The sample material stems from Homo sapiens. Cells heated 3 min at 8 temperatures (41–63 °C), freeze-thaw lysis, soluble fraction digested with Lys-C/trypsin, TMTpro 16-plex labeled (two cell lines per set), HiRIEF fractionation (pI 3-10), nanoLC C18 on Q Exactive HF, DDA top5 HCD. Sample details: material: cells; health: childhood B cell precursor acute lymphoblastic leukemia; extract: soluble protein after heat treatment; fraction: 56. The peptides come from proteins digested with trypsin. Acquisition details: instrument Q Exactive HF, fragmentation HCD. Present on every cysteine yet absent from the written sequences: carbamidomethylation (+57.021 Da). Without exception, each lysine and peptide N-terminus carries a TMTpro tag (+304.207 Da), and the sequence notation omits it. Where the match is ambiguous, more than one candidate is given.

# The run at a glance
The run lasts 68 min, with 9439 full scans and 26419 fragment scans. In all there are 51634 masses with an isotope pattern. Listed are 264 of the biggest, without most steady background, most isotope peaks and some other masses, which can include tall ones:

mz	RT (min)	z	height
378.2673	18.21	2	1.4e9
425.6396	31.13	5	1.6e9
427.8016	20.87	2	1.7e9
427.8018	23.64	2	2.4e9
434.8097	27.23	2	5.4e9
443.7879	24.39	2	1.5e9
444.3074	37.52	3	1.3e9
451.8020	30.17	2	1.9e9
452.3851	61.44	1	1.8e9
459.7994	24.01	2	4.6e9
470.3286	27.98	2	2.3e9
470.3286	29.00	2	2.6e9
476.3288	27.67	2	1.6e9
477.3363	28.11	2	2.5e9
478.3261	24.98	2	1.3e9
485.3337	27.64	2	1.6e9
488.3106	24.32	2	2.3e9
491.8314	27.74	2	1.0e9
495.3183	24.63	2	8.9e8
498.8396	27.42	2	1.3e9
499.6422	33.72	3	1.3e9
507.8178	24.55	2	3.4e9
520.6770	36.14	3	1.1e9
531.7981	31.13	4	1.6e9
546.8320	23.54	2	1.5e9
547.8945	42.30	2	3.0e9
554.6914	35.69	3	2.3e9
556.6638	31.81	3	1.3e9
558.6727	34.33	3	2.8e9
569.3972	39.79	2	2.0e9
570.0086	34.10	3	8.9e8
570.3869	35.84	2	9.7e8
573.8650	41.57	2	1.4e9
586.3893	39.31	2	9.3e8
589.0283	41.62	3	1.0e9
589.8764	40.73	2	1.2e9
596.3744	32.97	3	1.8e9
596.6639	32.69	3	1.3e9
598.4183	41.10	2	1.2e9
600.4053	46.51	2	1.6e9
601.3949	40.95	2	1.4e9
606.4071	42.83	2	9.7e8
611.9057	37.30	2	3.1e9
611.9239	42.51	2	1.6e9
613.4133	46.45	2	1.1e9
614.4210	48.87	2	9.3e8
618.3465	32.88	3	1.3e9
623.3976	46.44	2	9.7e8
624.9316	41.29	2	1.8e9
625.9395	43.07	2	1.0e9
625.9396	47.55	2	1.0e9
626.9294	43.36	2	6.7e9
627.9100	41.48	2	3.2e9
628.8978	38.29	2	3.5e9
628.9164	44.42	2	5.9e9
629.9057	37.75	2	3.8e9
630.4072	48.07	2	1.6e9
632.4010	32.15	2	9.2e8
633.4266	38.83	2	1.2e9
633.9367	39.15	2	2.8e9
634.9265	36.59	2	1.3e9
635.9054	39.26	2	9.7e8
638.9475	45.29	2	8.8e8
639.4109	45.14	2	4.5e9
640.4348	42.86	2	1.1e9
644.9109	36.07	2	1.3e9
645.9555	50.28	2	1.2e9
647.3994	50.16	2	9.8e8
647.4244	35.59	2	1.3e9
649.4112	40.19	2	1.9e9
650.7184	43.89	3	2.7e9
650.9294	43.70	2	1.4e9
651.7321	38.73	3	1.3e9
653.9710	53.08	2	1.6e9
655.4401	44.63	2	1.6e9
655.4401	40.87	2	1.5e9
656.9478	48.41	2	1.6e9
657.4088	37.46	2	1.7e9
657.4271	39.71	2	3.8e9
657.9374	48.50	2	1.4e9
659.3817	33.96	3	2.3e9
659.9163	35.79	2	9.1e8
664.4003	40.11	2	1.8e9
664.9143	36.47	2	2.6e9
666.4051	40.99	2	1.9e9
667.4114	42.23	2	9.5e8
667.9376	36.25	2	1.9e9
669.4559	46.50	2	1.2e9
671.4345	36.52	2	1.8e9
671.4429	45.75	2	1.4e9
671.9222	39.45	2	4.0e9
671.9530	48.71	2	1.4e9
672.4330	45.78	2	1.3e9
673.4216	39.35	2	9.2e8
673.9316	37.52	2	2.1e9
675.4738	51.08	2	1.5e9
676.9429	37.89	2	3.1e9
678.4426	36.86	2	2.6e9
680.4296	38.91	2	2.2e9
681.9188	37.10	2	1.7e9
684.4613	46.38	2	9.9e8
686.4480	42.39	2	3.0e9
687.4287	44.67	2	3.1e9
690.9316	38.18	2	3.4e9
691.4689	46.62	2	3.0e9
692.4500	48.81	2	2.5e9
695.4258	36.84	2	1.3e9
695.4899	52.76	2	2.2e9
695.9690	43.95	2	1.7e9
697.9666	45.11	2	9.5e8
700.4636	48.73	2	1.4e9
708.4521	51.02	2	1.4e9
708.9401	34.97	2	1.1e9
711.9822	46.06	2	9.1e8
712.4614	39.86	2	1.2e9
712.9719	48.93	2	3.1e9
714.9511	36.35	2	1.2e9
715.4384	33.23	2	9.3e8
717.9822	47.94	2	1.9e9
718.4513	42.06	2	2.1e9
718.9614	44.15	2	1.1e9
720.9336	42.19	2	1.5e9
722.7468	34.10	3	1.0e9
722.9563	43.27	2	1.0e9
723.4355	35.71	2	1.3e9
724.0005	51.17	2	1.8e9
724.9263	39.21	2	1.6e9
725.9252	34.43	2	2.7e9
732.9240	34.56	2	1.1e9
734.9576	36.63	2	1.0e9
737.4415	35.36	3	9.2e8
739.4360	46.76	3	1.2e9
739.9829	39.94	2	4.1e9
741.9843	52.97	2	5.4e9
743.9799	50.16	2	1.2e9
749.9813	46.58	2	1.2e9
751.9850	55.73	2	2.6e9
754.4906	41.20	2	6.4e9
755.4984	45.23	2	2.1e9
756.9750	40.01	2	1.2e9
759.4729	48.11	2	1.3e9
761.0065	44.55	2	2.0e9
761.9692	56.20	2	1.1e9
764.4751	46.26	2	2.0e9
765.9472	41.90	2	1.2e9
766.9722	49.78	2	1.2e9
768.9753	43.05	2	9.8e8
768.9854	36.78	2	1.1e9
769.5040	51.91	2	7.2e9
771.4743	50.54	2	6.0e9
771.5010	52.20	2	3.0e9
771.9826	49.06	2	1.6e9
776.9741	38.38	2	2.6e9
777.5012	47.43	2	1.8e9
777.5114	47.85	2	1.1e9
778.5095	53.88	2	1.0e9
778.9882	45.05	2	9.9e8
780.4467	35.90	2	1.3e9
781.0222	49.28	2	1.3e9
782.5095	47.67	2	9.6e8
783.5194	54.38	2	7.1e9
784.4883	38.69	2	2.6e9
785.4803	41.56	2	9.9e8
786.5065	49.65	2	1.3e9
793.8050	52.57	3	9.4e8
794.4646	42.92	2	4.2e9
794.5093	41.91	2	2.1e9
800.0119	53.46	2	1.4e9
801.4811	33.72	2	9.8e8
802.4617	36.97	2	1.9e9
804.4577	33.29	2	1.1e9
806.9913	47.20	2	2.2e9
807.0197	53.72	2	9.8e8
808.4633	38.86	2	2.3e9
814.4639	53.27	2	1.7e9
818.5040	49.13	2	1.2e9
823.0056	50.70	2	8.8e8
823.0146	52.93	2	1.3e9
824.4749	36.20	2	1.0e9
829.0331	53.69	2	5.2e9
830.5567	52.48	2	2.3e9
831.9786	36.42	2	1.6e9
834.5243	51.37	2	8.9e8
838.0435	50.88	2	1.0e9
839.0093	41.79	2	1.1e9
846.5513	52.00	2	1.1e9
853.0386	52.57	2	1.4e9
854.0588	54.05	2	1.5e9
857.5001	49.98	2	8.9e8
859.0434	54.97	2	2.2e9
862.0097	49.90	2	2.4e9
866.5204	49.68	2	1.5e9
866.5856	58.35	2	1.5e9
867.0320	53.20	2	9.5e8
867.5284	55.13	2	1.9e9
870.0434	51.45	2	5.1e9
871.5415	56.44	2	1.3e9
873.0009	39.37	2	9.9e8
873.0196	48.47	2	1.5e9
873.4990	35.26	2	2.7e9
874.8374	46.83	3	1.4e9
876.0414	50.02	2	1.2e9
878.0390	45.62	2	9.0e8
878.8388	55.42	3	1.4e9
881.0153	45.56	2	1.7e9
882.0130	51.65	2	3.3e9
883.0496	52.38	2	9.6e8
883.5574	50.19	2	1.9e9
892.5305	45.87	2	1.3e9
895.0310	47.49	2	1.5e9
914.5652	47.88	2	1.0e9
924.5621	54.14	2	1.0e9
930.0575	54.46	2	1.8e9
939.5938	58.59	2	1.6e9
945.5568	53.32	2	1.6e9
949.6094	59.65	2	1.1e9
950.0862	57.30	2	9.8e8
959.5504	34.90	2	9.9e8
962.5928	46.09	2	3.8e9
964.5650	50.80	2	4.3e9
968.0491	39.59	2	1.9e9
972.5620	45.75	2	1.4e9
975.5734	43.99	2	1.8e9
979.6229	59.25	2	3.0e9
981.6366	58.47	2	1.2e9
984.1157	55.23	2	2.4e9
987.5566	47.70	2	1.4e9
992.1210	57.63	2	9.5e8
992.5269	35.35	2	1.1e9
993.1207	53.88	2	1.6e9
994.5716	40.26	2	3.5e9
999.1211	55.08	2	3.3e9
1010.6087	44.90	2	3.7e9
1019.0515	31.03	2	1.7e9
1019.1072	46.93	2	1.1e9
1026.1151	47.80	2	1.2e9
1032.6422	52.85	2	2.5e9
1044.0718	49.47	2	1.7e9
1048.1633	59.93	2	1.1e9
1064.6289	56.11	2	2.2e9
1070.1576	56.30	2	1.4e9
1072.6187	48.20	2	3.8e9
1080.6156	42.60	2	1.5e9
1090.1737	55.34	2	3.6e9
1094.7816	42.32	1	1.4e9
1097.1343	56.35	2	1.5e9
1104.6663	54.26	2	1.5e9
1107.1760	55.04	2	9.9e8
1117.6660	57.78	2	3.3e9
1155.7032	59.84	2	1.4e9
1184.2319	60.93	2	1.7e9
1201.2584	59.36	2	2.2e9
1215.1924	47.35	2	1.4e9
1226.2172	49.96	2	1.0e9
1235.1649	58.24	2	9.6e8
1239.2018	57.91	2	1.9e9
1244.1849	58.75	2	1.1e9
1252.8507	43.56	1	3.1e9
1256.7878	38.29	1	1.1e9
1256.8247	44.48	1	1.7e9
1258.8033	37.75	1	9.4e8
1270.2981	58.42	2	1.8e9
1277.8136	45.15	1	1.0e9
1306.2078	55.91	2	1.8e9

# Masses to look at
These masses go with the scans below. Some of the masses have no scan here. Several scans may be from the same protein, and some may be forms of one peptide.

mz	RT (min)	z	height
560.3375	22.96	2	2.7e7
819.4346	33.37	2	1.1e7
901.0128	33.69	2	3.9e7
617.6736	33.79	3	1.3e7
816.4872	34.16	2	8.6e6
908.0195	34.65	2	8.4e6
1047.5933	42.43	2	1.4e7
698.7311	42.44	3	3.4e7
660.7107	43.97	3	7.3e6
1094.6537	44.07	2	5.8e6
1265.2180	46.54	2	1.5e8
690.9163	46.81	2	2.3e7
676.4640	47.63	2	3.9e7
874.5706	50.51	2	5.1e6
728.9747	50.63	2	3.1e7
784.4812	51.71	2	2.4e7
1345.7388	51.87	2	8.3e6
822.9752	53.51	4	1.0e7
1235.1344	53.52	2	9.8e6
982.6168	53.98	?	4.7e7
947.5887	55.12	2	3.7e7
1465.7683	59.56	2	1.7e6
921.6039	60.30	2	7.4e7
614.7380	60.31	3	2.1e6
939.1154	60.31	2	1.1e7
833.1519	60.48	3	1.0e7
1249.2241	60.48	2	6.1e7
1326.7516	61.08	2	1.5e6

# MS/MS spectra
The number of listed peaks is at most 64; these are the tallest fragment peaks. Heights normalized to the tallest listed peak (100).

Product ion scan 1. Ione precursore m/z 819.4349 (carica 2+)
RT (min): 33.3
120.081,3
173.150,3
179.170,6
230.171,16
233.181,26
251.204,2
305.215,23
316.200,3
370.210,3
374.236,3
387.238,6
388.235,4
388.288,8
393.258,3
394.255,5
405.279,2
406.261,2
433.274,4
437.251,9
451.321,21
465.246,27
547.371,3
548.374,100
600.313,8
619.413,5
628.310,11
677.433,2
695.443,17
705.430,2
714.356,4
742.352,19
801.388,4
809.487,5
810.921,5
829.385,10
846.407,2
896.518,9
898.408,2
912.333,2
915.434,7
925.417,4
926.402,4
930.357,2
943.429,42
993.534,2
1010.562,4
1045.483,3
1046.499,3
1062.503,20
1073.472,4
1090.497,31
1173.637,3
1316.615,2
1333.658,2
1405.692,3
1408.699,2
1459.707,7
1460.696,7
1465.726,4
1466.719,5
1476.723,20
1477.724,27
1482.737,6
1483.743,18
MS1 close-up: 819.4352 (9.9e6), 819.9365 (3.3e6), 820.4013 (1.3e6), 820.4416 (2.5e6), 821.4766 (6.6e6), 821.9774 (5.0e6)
Likeliest peptide: CYNSNFPK
Probability: 99%
Other contenders: -
Peak identities: y2 548.374; b5 943.429; b6 1090.497; b1 465.246; intact tag 305.215; y1 451.321; a6 1062.503; b3 742.352; y3 695.443; b2 628.310; b4 829.385; a1 437.251; y5 896.518; a2 600.313; a5 915.434; parent-NH3++ 810.921; y4 809.487; a3 714.356; a4 801.388; b5-H2O 925.417; y6 1010.562; b5-NH3 926.402; b6-NH3 1073.472; immonium F 120.081; y6-NH3 993.534; y3-H2O 677.433

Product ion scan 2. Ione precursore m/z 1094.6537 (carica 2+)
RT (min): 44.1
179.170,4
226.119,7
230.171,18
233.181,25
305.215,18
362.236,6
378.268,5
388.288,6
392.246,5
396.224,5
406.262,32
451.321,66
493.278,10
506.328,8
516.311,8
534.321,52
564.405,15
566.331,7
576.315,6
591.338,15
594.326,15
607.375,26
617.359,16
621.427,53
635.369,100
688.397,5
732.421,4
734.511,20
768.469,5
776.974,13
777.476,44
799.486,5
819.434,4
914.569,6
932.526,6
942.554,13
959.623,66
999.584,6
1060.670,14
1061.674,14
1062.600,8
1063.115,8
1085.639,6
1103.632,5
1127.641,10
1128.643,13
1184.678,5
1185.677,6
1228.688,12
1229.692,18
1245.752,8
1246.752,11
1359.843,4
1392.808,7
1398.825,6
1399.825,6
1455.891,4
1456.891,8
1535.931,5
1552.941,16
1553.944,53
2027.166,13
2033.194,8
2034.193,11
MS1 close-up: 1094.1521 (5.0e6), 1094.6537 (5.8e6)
Likeliest peptide: TQTPPLGQTPQLGLK at M+1
Probability: 90%
Other contenders: -
Peak identities: b3 635.369; y1 451.321; y6 959.623; y12 isotope 1553.944; y3 621.427; b2 534.321; y12++ isotope 777.476; b1 406.262; a3 607.375; y4 734.511; b9 isotope 1229.692; intact tag 305.215; y12 1552.941; b3-H2O 617.359; internal PPLGQT 594.326; y2 564.405; y7 isotope 1061.674; y7 1060.670; b6 942.554; b8 isotope 1128.643; y12++ 776.974; b9 1228.688; y9 isotope 1246.752; b8 1127.641; internal PPLGQ 493.278; y11 isotope 1456.891; y9 1245.752; b2-H2O 516.311; a2 506.328; internal PQ 226.119; parent-NH3++ 1085.639; b7 999.584; a6 914.569; a1 378.268; internal PLGQ 396.224; y11 1455.891; b4 732.421

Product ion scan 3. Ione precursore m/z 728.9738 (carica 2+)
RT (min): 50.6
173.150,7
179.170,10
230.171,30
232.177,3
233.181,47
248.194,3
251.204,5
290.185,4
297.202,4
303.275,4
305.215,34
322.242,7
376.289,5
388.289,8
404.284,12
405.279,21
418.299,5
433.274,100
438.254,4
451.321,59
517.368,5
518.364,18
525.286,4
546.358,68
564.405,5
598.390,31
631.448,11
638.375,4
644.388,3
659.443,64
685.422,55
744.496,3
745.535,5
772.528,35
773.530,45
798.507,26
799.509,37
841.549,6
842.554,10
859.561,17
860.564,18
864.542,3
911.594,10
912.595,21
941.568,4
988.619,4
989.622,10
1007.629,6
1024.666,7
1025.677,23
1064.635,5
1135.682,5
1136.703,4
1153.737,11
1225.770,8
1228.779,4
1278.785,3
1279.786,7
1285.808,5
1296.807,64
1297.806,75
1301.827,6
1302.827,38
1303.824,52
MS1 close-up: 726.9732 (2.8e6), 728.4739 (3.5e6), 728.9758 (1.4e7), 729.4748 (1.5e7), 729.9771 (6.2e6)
Likeliest peptide: QLLLSFK
Probability: 60%
Other contenders: QILLSFK (prob. 35%)
Peak identities for the leading candidate: b1 433.274; b2 546.358; b3 659.443; y1 451.321; y3 685.422; b4 772.528; intact tag 305.215; y2 598.390; y4 798.507; a1 405.279; a2 518.364; b5 isotope 860.564; b5 859.561; a3 631.448; y5 911.594; y6 1024.666; b5-H2O 841.549; b6-H2O 988.619

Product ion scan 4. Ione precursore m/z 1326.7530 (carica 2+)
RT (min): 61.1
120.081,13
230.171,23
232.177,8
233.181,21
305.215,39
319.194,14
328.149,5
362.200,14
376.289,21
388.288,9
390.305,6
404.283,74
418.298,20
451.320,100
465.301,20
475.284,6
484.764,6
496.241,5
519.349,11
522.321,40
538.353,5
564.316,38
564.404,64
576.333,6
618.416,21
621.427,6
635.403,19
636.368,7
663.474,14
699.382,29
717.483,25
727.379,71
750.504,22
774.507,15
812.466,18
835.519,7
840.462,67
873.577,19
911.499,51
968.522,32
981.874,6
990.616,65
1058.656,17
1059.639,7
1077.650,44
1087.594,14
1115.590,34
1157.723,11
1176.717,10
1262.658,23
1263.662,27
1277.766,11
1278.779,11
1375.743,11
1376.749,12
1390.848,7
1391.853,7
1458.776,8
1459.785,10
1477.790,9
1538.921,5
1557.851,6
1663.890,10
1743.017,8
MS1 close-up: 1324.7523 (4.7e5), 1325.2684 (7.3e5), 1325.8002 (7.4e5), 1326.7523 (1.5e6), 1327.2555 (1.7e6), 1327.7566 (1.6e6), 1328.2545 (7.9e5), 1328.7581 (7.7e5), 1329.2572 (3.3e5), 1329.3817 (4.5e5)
Likeliest peptide: VCYIAGFFLTVSPE[Methyl]SVLK
Probability: 90%
Other contenders: -
Peak identities: y1 451.320; b1 404.283; b3 727.379; b4 840.462; y6 990.616; y2 564.404; b5 911.499; y7 1077.650; intact tag 305.215; b2 564.316; b7 1115.590; b6 968.522; a3 699.382; b8 isotope 1263.662; b8 1262.658; y4 750.504; a1 376.289; a4 812.466; y3 663.474; a7 1087.594; immonium F 120.081; b9 isotope 1376.749; y9 isotope 1278.779; b9 1375.743; y9 1277.766; b10-H2O isotope 1459.785; y8 1176.717; b10-H2O 1458.776; y10 isotope 1391.853; y10 1390.848; y7-H2O 1059.639; b11-H2O 1557.851; internal SPE[Methyl] 328.149

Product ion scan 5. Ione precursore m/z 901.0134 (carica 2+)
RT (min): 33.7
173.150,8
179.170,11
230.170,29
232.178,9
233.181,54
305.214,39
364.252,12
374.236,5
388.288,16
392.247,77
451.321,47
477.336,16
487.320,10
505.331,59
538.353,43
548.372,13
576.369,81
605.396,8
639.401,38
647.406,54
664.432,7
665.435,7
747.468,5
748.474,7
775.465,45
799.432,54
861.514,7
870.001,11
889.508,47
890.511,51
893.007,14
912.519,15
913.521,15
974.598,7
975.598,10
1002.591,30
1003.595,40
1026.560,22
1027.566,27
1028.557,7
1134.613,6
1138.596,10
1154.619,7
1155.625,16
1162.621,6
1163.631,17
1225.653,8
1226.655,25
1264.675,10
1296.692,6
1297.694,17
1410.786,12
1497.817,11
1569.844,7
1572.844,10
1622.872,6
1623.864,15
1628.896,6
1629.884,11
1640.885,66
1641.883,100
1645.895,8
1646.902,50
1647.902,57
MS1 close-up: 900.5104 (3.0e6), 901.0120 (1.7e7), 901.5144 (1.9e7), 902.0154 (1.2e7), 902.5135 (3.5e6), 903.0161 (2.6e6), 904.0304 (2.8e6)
Likeliest peptide: SLAAQNICTSK
Probability: 99%
Other contenders: -
Peak identities: b3 576.369; b1 392.247; b2 505.331; b4 647.406; y4 799.432; b6 isotope 890.511; y1 451.321; b6 889.508; b5 775.465; y2 538.353; intact tag 305.214; y3 639.401; b7 1002.591; y6 isotope 1027.566; y6 1026.560; a2 477.336; y5 isotope 913.521; y5 912.519; a3 548.372; a1 364.252; b2-H2O 487.320; y8 1225.653; a7 974.598; y7 1154.619; a6 861.514; b8 1162.621; y9 1296.692; a5 747.468

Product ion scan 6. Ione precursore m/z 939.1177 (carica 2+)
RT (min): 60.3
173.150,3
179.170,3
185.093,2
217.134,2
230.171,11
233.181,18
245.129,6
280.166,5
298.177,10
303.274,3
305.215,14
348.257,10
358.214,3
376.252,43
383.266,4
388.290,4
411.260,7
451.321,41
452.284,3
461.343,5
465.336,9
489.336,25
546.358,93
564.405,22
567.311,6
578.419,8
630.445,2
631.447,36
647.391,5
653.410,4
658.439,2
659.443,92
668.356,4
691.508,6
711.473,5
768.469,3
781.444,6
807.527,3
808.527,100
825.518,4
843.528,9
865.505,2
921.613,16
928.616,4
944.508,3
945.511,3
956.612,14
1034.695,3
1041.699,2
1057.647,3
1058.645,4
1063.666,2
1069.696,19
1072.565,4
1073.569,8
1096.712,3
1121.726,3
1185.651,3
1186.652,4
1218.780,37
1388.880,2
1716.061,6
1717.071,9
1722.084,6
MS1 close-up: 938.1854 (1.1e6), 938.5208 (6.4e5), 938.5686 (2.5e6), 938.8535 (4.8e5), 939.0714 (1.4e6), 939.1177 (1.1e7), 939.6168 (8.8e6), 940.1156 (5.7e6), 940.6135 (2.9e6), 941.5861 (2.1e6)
Likeliest peptide: ALGIPSLLPFLK
Probability: 90%
Other contenders: -
Peak identities: y4 808.527; b3 546.358; b4 659.443; b1 376.252; y1 451.321; y8 1218.780; a4 631.447; b2 489.336; y2 564.405; b8 1069.696; y5 921.613; b7 956.612; intact tag 305.215; a1 348.257; internal IPS 298.177; b6 843.528; internal IPSL 411.260; internal PF 245.129; y3 711.473; internal IPS-H2O 280.166; a2 461.343; a7 928.616; b6-H2O 825.518; internal LPF 358.214; y7 1121.726; y6 1034.695; a8 1041.699; internal PS 185.093; internal PF-CO 217.134; y10 1388.880

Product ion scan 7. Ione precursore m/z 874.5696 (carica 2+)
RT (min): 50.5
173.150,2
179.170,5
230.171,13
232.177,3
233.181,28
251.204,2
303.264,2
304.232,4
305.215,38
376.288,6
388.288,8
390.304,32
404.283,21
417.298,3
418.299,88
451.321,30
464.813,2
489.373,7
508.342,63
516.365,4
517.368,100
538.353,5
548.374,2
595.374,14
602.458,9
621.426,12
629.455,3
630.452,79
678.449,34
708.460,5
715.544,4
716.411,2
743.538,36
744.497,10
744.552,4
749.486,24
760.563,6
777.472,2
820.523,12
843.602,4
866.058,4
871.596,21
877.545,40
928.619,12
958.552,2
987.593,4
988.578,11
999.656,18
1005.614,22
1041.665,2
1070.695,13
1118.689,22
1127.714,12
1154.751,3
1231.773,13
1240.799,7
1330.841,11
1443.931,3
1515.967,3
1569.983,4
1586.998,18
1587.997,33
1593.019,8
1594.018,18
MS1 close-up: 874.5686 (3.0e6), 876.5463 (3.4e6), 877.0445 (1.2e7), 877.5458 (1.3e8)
Likeliest peptide: IVILQGAAGIGK
Probability: 99%
Other contenders: -
Peak identities: b2 517.368; b1 418.299; b3 630.452; y2 508.342; y7 877.545; intact tag 305.215; b4 743.538; y4 678.449; a1 390.304; y1 451.321; y5 749.486; y9 1118.689; b5 871.596; b7 999.656; b8 1070.695; y10 1231.773; b9 1127.714; y3 621.426; y6 820.523; b6 928.619; y11 1330.841; y8-NH3 988.578; a3 602.458; b10 1240.799; a2 489.373; parent-NH3++ 866.058; a5 843.602; a4 715.544

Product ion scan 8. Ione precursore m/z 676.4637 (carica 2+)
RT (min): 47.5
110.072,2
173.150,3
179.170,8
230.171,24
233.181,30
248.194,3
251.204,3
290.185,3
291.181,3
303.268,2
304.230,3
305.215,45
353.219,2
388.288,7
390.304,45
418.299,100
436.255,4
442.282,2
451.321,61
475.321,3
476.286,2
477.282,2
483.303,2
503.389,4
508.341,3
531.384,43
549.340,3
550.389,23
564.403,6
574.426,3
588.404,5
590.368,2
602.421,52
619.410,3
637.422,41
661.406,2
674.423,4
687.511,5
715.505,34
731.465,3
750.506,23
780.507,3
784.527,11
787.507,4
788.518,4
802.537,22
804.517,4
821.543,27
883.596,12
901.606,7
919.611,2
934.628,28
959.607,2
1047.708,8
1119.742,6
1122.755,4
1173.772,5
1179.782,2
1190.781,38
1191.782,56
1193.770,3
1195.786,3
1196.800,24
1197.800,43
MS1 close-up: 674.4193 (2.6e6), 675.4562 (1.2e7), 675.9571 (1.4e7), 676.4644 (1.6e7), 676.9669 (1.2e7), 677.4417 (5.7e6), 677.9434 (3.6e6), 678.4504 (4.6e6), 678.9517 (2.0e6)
Likeliest peptide: IIALSVK
Probability: 99%
Other contenders: -
Peak identities: b1 418.299; y1 451.321; b3 602.421; intact tag 305.215; a1 390.304; b2 531.384; y3 637.422; b4 715.505; y6 934.628; y5 821.543; y4 750.506; y2 550.389; b5 802.537; b6-H2O 883.596; b5-H2O 784.527; b6 901.606; a4 687.511; a2 503.389; y5-NH3 804.517; y3-H2O 619.410; a3 574.426

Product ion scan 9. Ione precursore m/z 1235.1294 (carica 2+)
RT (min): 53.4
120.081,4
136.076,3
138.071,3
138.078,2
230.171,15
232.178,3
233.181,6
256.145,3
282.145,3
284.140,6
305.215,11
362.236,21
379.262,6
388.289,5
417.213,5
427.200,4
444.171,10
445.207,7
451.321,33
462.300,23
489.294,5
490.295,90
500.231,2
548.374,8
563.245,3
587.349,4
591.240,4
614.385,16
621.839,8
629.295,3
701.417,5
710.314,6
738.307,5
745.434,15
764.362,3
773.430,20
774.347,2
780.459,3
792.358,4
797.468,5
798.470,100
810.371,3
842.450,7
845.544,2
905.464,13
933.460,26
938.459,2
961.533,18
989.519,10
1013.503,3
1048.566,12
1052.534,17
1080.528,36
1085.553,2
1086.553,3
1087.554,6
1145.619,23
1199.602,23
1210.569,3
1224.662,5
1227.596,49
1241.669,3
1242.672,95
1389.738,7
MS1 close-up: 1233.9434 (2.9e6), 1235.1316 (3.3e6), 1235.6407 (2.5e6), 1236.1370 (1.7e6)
Likeliest peptide: GQPWCFFPPSYPSYK
Probability: 99%
Other contenders: -
Peak identities: y4 798.470; y8 1242.672; b2 490.295; b7 1227.596; b6 1080.528; y1 451.321; b5 933.460; a2 462.300; a7 1199.602; y7 1145.619; b1 362.236; b4 773.430; y5 961.533; a6 1052.534; y2 614.385; a4 745.434; a5 905.464; y6 1048.566; intact tag 305.215; internal PWC 444.171; y8++ 621.839; y9 1389.738; internal PPSY 445.207; internal PW 284.140; y8-H2O 1224.662; internal PWCFF 738.307; y3 701.417; internal PWCF 591.240; b3 587.349; immonium F 120.081; internal PW-CO 256.145; internal PPS 282.145; internal PPSYPS 629.295; y4-H2O 780.459; immonium Y 136.076; b7-NH3 1210.569

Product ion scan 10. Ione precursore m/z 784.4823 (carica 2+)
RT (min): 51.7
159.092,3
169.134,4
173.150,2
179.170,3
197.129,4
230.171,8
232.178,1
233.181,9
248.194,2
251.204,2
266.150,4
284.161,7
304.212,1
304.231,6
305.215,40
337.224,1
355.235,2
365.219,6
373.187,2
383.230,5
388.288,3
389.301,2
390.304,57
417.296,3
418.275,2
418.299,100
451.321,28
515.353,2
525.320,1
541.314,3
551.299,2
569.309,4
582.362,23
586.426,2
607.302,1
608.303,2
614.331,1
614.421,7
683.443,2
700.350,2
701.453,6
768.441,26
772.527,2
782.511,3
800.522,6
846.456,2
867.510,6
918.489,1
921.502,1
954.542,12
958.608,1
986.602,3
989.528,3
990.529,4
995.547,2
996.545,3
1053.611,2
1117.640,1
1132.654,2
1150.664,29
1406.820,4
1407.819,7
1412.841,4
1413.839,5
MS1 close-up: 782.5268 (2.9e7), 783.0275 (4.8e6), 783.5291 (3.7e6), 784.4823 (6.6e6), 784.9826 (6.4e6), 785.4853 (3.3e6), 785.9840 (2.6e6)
Likeliest peptide: IPVSVWMK
Probability: 99%
Other contenders: -
Peak identities: b1 418.299; a1 390.304; intact tag 305.215; y7 1150.664; y1 451.321; y3 768.441; y2 582.362; y5 954.542; b3 614.421; internal PVS 284.161; b5 800.522; b4 701.453; y4 867.510; internal PVSV 383.230; internal PVS-H2O 266.150; internal PV-CO 169.134; internal PVSVW 569.309; internal PV 197.129; b5-H2O 782.511; immonium W 159.092; b6 986.602; internal PVSVWM 700.350; a3 586.426; b2 515.353; b4-H2O 683.443; internal SVW 373.187; y7-H2O 1132.654; y6 1053.611; a5 772.527; b7 1117.640; a6 958.608

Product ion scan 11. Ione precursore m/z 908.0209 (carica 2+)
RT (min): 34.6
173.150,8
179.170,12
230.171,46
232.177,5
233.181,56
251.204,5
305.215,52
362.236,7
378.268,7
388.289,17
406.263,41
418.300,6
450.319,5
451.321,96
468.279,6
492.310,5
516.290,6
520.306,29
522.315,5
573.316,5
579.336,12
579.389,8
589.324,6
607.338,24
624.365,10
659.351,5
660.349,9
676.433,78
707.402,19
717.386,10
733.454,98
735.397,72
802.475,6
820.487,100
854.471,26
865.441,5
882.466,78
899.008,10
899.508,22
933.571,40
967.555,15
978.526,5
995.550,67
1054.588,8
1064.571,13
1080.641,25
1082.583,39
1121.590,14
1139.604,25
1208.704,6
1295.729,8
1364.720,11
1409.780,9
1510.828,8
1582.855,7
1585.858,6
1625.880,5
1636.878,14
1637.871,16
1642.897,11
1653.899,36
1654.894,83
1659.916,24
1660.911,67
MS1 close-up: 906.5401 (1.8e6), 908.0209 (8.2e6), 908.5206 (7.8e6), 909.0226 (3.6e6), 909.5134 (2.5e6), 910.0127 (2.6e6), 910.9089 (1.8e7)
Likeliest peptide: TNSQFLSGPQK
Probability: 99%
Other contenders: -
Peak identities: y5 820.487; y4 733.454; y1 451.321; y3 676.433; b5 882.466; b4 735.397; b6 995.550; intact tag 305.215; b1 406.263; y6 933.571; b7 1082.583; b2 520.306; a5 854.471; y7 1080.641; b8 1139.604; b3 607.338; parent-NH3++ 899.508; a4 707.402; a6 967.555; b8-H2O 1121.590; b7-H2O 1064.571; b10 1364.720; parent-H2O++ 899.008; b4-H2O 717.386; y10 1409.780; a7 1054.588; y9 1295.729; a1 378.268; y5-H2O 802.475; y8 1208.704; b3-H2O 589.324; a2 492.310; b5-NH3 865.441; b6-NH3 978.526

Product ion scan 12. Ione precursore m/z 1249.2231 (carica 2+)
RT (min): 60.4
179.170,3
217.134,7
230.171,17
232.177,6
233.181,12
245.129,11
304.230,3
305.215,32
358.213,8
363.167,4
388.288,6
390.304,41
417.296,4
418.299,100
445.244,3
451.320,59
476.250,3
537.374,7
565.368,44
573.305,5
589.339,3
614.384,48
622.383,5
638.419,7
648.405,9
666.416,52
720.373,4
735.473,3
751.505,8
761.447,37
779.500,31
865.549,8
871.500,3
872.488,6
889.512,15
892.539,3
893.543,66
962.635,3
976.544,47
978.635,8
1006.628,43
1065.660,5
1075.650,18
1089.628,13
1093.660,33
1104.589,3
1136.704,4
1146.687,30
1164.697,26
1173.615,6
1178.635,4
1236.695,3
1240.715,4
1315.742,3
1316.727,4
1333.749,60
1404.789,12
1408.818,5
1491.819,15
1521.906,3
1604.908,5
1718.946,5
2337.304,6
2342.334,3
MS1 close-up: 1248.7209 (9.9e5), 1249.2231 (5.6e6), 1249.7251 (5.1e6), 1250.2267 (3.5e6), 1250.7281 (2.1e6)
Likeliest peptide: IFTLNLSAPFISQFYK
Probability: 99%
Other contenders: -
Peak identities: b1 418.299; b5 893.543; y8 1333.749; y1 451.320; b3 666.416; y2 614.384; y5 976.544; b2 565.368; b6 1006.628; a1 390.304; y3 761.447; b7 1093.660; intact tag 305.215; b4 779.500; b8-H2O 1146.687; b8 1164.697; b7-H2O 1075.650; y10 1491.819; y4 889.512; y6 1089.628; y9 1404.789; internal PF 245.129; b3-H2O 648.405; a4 751.505; a5 865.549; internal PFI 358.213; a6 978.635; internal PF-CO 217.134; a3 638.419; a2 537.374; y4-NH3 872.488; y12 1718.946; internal PFISQ 573.305; b10 1408.818; a7 1065.660; y11 1604.908; parent-NH3++ 1240.715; internal PFISQF 720.373; y8-NH3 1316.727; a8 1136.704; internal SQF 363.167; y7 1236.695; internal FTLN 476.250; y4-H2O 871.500; y8-H2O 1315.742; internal PFIS 445.244; b11 1521.906

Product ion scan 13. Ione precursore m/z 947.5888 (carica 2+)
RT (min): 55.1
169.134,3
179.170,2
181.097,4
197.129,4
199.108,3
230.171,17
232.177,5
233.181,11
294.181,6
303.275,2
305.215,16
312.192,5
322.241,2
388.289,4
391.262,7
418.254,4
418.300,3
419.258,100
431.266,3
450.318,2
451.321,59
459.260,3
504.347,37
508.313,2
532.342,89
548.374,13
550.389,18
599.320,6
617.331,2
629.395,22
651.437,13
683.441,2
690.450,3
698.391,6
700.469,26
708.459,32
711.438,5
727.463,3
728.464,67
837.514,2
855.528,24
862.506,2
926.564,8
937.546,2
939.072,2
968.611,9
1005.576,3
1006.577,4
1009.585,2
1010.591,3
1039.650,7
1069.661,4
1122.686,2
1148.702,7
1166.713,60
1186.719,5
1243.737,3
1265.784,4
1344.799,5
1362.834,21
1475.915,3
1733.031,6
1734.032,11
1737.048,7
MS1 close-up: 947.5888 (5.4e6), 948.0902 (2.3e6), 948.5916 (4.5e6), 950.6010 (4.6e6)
Likeliest peptide: NLPVPTLFGTVK
Probability: 99%
Other contenders: -
Peak identities: b1 419.258; b2 532.342; b4 728.464; y8 1166.713; y1 451.321; a2 504.347; y4 708.459; a4 700.469; y5 855.528; b3 629.395; y10 1362.834; y2 550.389; intact tag 305.215; y3 651.437; y6 968.611; b6 926.564; b7 1039.650; a1 391.262; y8-H2O 1148.702; internal PVP 294.181; b8 1186.719; internal PTL 312.192; b4-NH3 711.438; b10 1344.799; internal PT-H2O 181.097; y9 1265.784; internal PV 197.129; y7 1069.661; internal PT 199.108; y4-H2O 690.450; internal PV-CO 169.134; internal PTLF 459.260; b9 1243.737; y11 1475.915; internal PVPTL 508.313; internal PTLFGT 617.331; y5-H2O 837.514; parent-NH3++ 939.072

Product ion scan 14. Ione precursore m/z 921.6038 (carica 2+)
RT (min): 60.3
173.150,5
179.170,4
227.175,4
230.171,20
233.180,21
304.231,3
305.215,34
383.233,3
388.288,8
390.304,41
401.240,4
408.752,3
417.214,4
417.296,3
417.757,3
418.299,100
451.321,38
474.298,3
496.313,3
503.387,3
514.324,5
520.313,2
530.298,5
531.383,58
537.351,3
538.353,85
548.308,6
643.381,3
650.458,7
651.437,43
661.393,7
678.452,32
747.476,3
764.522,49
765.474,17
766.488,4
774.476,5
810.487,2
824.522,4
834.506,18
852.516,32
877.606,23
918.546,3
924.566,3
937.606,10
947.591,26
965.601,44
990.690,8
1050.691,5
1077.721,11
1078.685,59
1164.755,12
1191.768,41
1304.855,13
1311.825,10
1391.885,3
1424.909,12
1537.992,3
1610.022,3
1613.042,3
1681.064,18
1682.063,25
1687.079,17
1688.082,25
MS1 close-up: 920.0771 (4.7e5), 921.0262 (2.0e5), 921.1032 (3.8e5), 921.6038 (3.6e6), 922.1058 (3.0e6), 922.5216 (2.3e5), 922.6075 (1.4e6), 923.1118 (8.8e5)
Likeliest peptide: ILFSSLILISK
Probability: 99%
Other contenders: -
Peak identities: b1 418.299; y2 538.353; b7 1078.685; b2 531.383; y4 764.522; b6 965.601; y3 651.437; a1 390.304; b8 1191.768; y1 451.321; intact tag 305.215; b5 852.516; b3 678.452; b6-H2O 947.591; y5 877.606; b5-H2O 834.506; b9 1304.855; y8 1164.755; y10 1424.909; y7 1077.721; y9 1311.825; a6 937.606; y6 990.690; a3 650.458; a7 1050.691; internal LI 227.175; a5 824.522; internal SSLI 401.240; a2 503.387; b4-H2O 747.476; b10 1391.885

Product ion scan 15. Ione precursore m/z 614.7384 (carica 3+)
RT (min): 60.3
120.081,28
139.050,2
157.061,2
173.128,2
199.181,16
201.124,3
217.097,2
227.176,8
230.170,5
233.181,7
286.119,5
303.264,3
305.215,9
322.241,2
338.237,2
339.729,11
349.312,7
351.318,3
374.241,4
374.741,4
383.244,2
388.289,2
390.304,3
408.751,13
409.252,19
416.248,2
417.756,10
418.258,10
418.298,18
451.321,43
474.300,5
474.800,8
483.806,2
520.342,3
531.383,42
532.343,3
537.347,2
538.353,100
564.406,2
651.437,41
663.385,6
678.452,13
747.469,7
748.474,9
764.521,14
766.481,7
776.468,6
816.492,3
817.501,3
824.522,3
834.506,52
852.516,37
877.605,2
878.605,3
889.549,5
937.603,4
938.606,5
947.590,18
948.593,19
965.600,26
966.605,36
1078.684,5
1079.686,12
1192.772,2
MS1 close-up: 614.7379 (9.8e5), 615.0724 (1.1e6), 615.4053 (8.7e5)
Same neutral mass as scan 14, at another charge and at about the same time. Shared peaks include that scan's b5, b6, b7, y1, y2, y3, y4 and y5.
Likeliest peptide: ILFSSLILISK
Probability: 99%
Other contenders: -
Peak identities: y2 538.353; b5-H2O 834.506; y1 451.321; b2 531.383; y3 651.437; b5 852.516; immonium F 120.081; b6 965.600; b6-H2O isotope 948.593; b1 418.298; b6-H2O 947.590; internal LI-CO 199.181; y4 764.521; b3 678.452; intact tag 305.215; internal LI 227.176; b4-H2O 747.469; b7 1078.684; a6 937.603; a1 390.304; internal SL 201.124; a5 824.522; y2-H2O 520.342; y5 877.605; internal SL-CO 173.128

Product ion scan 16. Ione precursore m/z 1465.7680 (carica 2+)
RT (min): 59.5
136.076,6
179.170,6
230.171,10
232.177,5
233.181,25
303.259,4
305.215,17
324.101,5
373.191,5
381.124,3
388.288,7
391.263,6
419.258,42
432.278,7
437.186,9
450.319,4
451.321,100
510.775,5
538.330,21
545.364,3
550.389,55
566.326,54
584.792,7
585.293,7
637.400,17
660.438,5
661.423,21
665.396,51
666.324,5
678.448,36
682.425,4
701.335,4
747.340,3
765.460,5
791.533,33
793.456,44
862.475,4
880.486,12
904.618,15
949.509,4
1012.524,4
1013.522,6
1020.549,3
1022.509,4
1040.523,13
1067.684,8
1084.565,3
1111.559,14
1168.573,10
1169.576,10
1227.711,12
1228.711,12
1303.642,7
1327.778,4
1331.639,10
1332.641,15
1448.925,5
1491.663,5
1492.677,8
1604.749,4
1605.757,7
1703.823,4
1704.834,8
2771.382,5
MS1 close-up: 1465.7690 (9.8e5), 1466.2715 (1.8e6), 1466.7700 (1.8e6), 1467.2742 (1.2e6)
Likeliest peptide: NFVQSCAGYCLVCYLLQVK
Probability: 99%
Other contenders: -
Peak identities: y1 451.321; y2 550.389; b2 566.326; b3 665.396; b4 793.456; b1 419.258; y3 678.448; y4 791.533; y3-NH3 661.423; a2 538.330; intact tag 305.215; a3 637.400; y5 904.618; b9 isotope 1332.641; b7 1111.559; b6 1040.523; b5 880.486; y7 isotope 1228.711; y7 1227.711; b8 isotope 1169.576; b9 1331.639; b8 1168.573; internal YCL 437.186; y6 1067.684; b11 isotope 1605.757; a9 1303.642; immonium Y 136.076; a1 391.263; internal YC 324.101; a4 765.460; y3-H2O 660.438; internal CLV 373.191; b10 1491.663; b5-H2O 862.475; b6-H2O 1022.509; b11 1604.749; a6 1012.524; b12 1703.823; internal GYC 381.124

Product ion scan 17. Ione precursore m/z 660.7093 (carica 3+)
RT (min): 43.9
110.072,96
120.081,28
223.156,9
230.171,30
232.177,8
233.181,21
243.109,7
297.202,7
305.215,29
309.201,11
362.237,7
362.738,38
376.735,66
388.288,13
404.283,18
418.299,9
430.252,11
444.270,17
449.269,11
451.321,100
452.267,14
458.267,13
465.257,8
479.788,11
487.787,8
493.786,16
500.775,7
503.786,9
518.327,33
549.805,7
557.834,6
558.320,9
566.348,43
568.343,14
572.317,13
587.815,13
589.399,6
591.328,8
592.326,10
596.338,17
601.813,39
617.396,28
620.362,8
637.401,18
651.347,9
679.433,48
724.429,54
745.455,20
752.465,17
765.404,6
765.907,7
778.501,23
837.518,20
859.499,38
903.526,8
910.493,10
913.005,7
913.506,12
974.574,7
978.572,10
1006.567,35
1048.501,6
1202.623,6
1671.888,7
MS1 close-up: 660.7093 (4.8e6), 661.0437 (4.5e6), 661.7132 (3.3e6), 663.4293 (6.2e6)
Likeliest peptide: VNVQNFHISWK
Probability: 90%
Other contenders: -
Peak identities: y1 451.321; immonium H 110.072; y3 724.429; b5 859.499; b6 1006.567; b2 518.327; intact tag 305.215; immonium F 120.081; b3 617.396; b4 745.455; y4 837.518; y2 637.401; b1 404.283; b7++ 572.317; a6 978.572; y5++ 487.787; internal QN 243.109; y5 974.574; a3 589.399

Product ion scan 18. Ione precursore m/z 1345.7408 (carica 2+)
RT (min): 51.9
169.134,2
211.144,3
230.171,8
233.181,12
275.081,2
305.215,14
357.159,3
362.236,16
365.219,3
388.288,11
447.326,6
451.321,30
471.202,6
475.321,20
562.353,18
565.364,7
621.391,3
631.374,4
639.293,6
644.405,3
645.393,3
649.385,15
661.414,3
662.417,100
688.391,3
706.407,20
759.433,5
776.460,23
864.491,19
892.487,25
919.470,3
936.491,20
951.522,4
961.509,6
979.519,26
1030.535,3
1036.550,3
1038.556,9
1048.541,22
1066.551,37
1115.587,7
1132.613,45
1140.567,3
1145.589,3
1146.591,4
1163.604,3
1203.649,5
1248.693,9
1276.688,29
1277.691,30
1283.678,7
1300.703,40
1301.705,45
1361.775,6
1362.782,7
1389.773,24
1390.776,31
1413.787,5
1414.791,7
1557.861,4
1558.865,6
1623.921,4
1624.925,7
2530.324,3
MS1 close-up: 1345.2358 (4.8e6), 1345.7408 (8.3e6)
Likeliest peptide: GLSSGWSSPLLPAPVCNPNK at M+1
Probability: 99%
Other contenders: -
Peak identities: y3 662.417; y9 isotope 1301.705; y7 1132.613; y9 1300.703; b8 1066.551; b11 isotope 1390.776; b10 isotope 1277.691; y1 451.321; b10 1276.688; b7 979.519; b6 892.487; b11 1389.773; y4 776.460; b8-H2O 1048.541; y5 936.491; b2 475.321; b5 706.407; a6 864.491; b3 562.353; b1 362.236; b4 649.385; intact tag 305.215; a10 1248.693; a8 1038.556; y7-NH3 1115.587; y12 isotope 1624.925; a11 isotope 1362.782; y9-NH3 1283.678; y2 565.364; y10 isotope 1414.791; b7-H2O 961.509; a2 447.326; internal PVCN 471.202; a11 1361.775; b13 isotope 1558.865; internal PAPVCN 639.293; y4-NH3 759.433; y10 1413.787; y8 1203.649; a7 951.522; b9-H2O isotope 1146.591; b4-H2O 631.374; b13 1557.861; y12 1623.921; b9-H2O 1145.589; internal PVC 357.159; y3-H2O 644.405; internal PL 211.144; internal PAPV 365.219; y5-NH3 919.470; y3-NH3 645.393; b9 1163.604; b5-H2O 688.391; a4 621.391; internal CN 275.081

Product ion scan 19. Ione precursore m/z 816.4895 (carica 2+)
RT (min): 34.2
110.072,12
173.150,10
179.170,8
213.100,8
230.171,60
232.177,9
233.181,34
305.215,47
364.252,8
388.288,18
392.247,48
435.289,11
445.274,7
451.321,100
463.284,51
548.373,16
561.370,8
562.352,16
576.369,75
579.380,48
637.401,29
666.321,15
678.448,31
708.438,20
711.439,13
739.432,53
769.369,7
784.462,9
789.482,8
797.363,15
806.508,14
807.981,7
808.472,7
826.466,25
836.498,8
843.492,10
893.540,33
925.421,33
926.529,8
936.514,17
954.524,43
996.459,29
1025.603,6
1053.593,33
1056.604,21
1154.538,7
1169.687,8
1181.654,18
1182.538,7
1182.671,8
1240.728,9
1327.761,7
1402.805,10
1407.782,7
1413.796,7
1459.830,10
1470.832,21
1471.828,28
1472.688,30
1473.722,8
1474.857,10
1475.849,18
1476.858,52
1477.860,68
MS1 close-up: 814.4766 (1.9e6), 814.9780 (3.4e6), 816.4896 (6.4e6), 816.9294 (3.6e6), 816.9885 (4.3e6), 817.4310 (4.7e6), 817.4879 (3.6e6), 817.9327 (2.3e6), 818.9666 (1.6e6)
Likeliest peptide: SALYSQVQK
Probability: 99%
Other contenders: -
Peak identities: y1 451.321; b3 576.369; b4 739.432; b2 463.284; b1 392.247; y2 579.380; intact tag 305.215; b6 954.524; b7 1053.593; y5 893.540; y3 678.448; b5 826.466; y6 1056.604; b8 1181.654; b6-H2O 936.514; y2-NH3 562.352; a3 548.373; y4 806.508; a4 711.439; a2 435.289; y8 1240.728; y7 1169.687; a1 364.252; y2-H2O 561.370; a6 926.529; y4-NH3 789.482; b2-H2O 445.274; a7 1025.603

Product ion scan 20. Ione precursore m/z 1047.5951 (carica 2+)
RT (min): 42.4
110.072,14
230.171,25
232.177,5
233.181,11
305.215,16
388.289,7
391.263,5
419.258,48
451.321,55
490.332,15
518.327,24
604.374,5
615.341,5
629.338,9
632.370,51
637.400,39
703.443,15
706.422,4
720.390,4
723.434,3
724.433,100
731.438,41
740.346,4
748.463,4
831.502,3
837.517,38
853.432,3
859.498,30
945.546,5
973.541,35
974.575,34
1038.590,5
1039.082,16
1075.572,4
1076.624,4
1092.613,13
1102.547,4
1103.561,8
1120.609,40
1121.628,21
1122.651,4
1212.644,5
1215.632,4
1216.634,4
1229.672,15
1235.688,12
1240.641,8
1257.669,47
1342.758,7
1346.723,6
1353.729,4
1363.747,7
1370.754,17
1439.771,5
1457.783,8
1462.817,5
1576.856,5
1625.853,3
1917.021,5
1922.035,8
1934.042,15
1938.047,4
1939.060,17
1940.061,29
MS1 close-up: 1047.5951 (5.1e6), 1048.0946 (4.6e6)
Against scan 17, the neutral mass is about 114.07 Da heavier. The peaks in common include scan 17's y1, y2, y3, y4 and y5. Moved by the same mass, divided by the ion's charge: scan 17's b7++ to 629.338 (b8++ here).
Likeliest peptide: NVNVQNFHISWK
Probability: 99%
Other contenders: -
Peak identities: y3 724.433; y1 451.321; b3 632.370; b1 419.258; b8 1257.669; b4 731.438; b7 1120.609; y2 637.400; y4 837.517; b6 973.541; y5 974.575; b5 859.498; b2 518.327; b9 1370.754; intact tag 305.215; parent-NH3++ 1039.082; a2 490.332; a8 1229.672; a4 703.443; immonium H 110.072; a7 1092.613; y7 1235.688; b8++ 629.338; b8-NH3 1240.641; b10 1457.783; y8 1363.747; a9 1342.758; y8-NH3 1346.723; a1 391.263; a6 945.546; a3 604.374; y10 1576.856; y9 1462.817; b10-H2O 1439.771; parent-H2O++ 1038.590; b3-NH3 615.341; b10-H2O++ 720.390; b9-NH3 1353.729; y3-H2O 706.422; a5 831.502; b11-H2O 1625.853

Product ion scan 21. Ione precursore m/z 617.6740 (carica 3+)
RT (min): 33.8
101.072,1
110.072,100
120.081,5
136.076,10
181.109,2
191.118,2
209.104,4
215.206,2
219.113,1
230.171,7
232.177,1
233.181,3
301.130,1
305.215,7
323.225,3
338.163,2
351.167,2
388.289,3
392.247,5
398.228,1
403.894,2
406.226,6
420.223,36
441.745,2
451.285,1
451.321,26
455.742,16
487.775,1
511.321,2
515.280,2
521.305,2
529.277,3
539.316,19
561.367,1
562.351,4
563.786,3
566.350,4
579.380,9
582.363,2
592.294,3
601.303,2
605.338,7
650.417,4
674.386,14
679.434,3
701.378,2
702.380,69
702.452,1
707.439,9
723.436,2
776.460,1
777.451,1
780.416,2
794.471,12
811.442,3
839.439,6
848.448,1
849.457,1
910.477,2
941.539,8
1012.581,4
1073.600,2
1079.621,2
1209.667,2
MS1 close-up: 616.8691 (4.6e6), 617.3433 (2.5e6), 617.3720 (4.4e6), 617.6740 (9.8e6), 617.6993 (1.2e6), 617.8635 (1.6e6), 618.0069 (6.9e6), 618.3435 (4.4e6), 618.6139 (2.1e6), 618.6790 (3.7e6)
Likeliest peptide: SFYHAFSGAQK
Probability: 99%
Other contenders: -
Peak identities: immonium H 110.072; b3 702.380; b4++ 420.223; y1 451.321; b2 539.316; b5++ 455.742; a3 674.386; y5 794.471; immonium Y 136.076; y2 579.380; y4 707.439; y6 941.539; intact tag 305.215; b4 839.439; b1 392.247; immonium F 120.081; y7 1012.581; y2-NH3 562.351; y3 650.417; internal HA 209.104; b7-H2O++ 563.786; a4 811.442; b8-H2O++ 592.294; b6++ 529.277; b8++ 601.303; a2 511.321; b5 910.477; internal AF-CO 191.118; b2-H2O 521.305; internal HA-CO 181.109; internal YH 301.130; y5-NH3 777.451; immonium Q 101.072; y2-H2O 561.367; y5-H2O 776.460; internal AF 219.113

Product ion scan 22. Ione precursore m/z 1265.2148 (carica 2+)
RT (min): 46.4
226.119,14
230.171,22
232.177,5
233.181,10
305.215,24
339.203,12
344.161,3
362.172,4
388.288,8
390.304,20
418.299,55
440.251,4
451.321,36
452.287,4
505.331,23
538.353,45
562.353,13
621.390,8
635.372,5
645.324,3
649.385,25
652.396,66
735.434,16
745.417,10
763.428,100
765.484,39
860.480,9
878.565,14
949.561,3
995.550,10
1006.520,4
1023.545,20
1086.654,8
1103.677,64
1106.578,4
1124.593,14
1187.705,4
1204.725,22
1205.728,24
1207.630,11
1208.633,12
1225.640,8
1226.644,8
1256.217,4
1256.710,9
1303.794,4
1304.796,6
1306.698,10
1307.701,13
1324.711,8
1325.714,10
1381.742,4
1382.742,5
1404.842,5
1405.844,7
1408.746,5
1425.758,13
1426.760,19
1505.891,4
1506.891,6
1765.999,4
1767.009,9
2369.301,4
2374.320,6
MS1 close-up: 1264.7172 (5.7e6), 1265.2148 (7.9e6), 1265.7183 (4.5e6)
Likeliest peptide: LSGSNPYTTVTPQIINSK at M+1
Probability: 90%
Other contenders: -
Peak identities: b5 763.428; y3 652.396; y7 1103.677; b1 418.299; y2 538.353; y4 765.484; y1 451.321; b4 649.385; intact tag 305.215; y8 isotope 1205.728; b2 505.331; y8 1204.725; a1 390.304; b7 1023.545; b11 isotope 1426.760; a5 735.434; y5 878.565; b8 1124.593; internal PQ 226.119; b11 1425.758; b10-H2O isotope 1307.701; b3 562.353; internal PQI 339.203; b9-H2O isotope 1208.633; b9-H2O 1207.630; b10 isotope 1325.714; b5-H2O 745.417; b10-H2O 1306.698; a7 995.550; y13 isotope 1767.009; b6 860.480; b10 1324.711; b9 isotope 1226.644; b9 1225.640; y7-NH3 1086.654; a4 621.390; y10 isotope 1405.844; y9 isotope 1304.796; y11 isotope 1506.891; y10 1404.842; y3-NH3 635.372; y9 1303.794; y13 1765.999; internal PYT 362.172; internal PQII 452.287; internal TPQI 440.251; b7-NH3 1006.520; b8-H2O 1106.578; y11 1505.891; y8-NH3 1187.705; internal PYT-H2O 344.161

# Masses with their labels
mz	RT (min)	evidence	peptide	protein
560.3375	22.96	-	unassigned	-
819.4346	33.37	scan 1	CYNSNFPK	EIF4G2
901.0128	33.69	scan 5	SLAAQNICTSK	PASK
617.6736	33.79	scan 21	SFYHAFSGAQK	ACTN4 (or a close relative)
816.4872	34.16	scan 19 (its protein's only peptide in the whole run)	SALYSQVQK	DOK1 (rests on one peptide)
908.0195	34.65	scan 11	TNSQFLSGPQK	UTP25
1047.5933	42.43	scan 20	NVNVQNFHISWK	ACTN4
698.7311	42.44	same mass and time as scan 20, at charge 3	NVNVQNFHISWK	ACTN4
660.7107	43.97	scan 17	VNVQNFHISWK	ACTN4
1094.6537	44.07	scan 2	TQTPPLGQTPQLGLK at M+1	EIF4G2
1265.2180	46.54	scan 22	LSGSNPYTTVTPQIINSK at M+1	ACTN4
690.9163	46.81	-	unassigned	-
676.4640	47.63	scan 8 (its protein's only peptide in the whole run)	IIALSVK	MRPS15 (rests on one peptide)
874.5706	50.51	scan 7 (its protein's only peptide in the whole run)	IVILQGAAGIGK	NLRP1 (rests on one peptide)
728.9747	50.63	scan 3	QLLLSFK (I or L uncertain)	EIF4G2 (or a close relative)
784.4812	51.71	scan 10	IPVSVWMK	PASK
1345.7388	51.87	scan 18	GLSSGWSSPLLPAPVCNPNK at M+1	PASK
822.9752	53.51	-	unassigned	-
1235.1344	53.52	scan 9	GQPWCFFPPSYPSYK	GAA
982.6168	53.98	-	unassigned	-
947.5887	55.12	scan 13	NLPVPTLFGTVK	ZC3H4
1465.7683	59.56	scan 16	NFVQSCAGYCLVCYLLQVK	PI4KB
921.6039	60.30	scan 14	ILFSSLILISK	CSE1L
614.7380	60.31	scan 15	ILFSSLILISK	CSE1L
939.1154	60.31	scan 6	ALGIPSLLPFLK	SF3B1
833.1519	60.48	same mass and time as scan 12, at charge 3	IFTLNLSAPFISQFYK	ADK
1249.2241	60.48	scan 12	IFTLNLSAPFISQFYK	ADK
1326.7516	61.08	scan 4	VCYIAGFFLTVSPE[Methyl]SVLK	ADK

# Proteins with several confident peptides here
- Scans 1, 2 and 3: 3 peptides of Eukaryotic translation initiation factor 4 gamma 2 (EIF4G2, P78344). These scans cover residues 506-520, 807-813 and 838-845 of its 907 residues. 1 of the peptides could also come from a close relative.
- Scans 4 and 12: 2 peptides of Adenosine kinase (ADK, P55263). These scans cover residues 181-198 and 209-224 of its 362 residues.
- Scans 5, 10 and 18: 3 peptides of PAS domain-containing serine/threonine-protein kinase (PASK, Q96RG2). These scans cover residues 76-86, 113-132 and 211-218 of its 1323 residues.
- Scans 17, 20, 21 and 22: 4 peptides of Alpha-actinin-4 (ACTN4, O43707). These scans cover residues 182-193, 263-273 and 605-622 of its 911 residues. 1 of the peptides could also come from a close relative.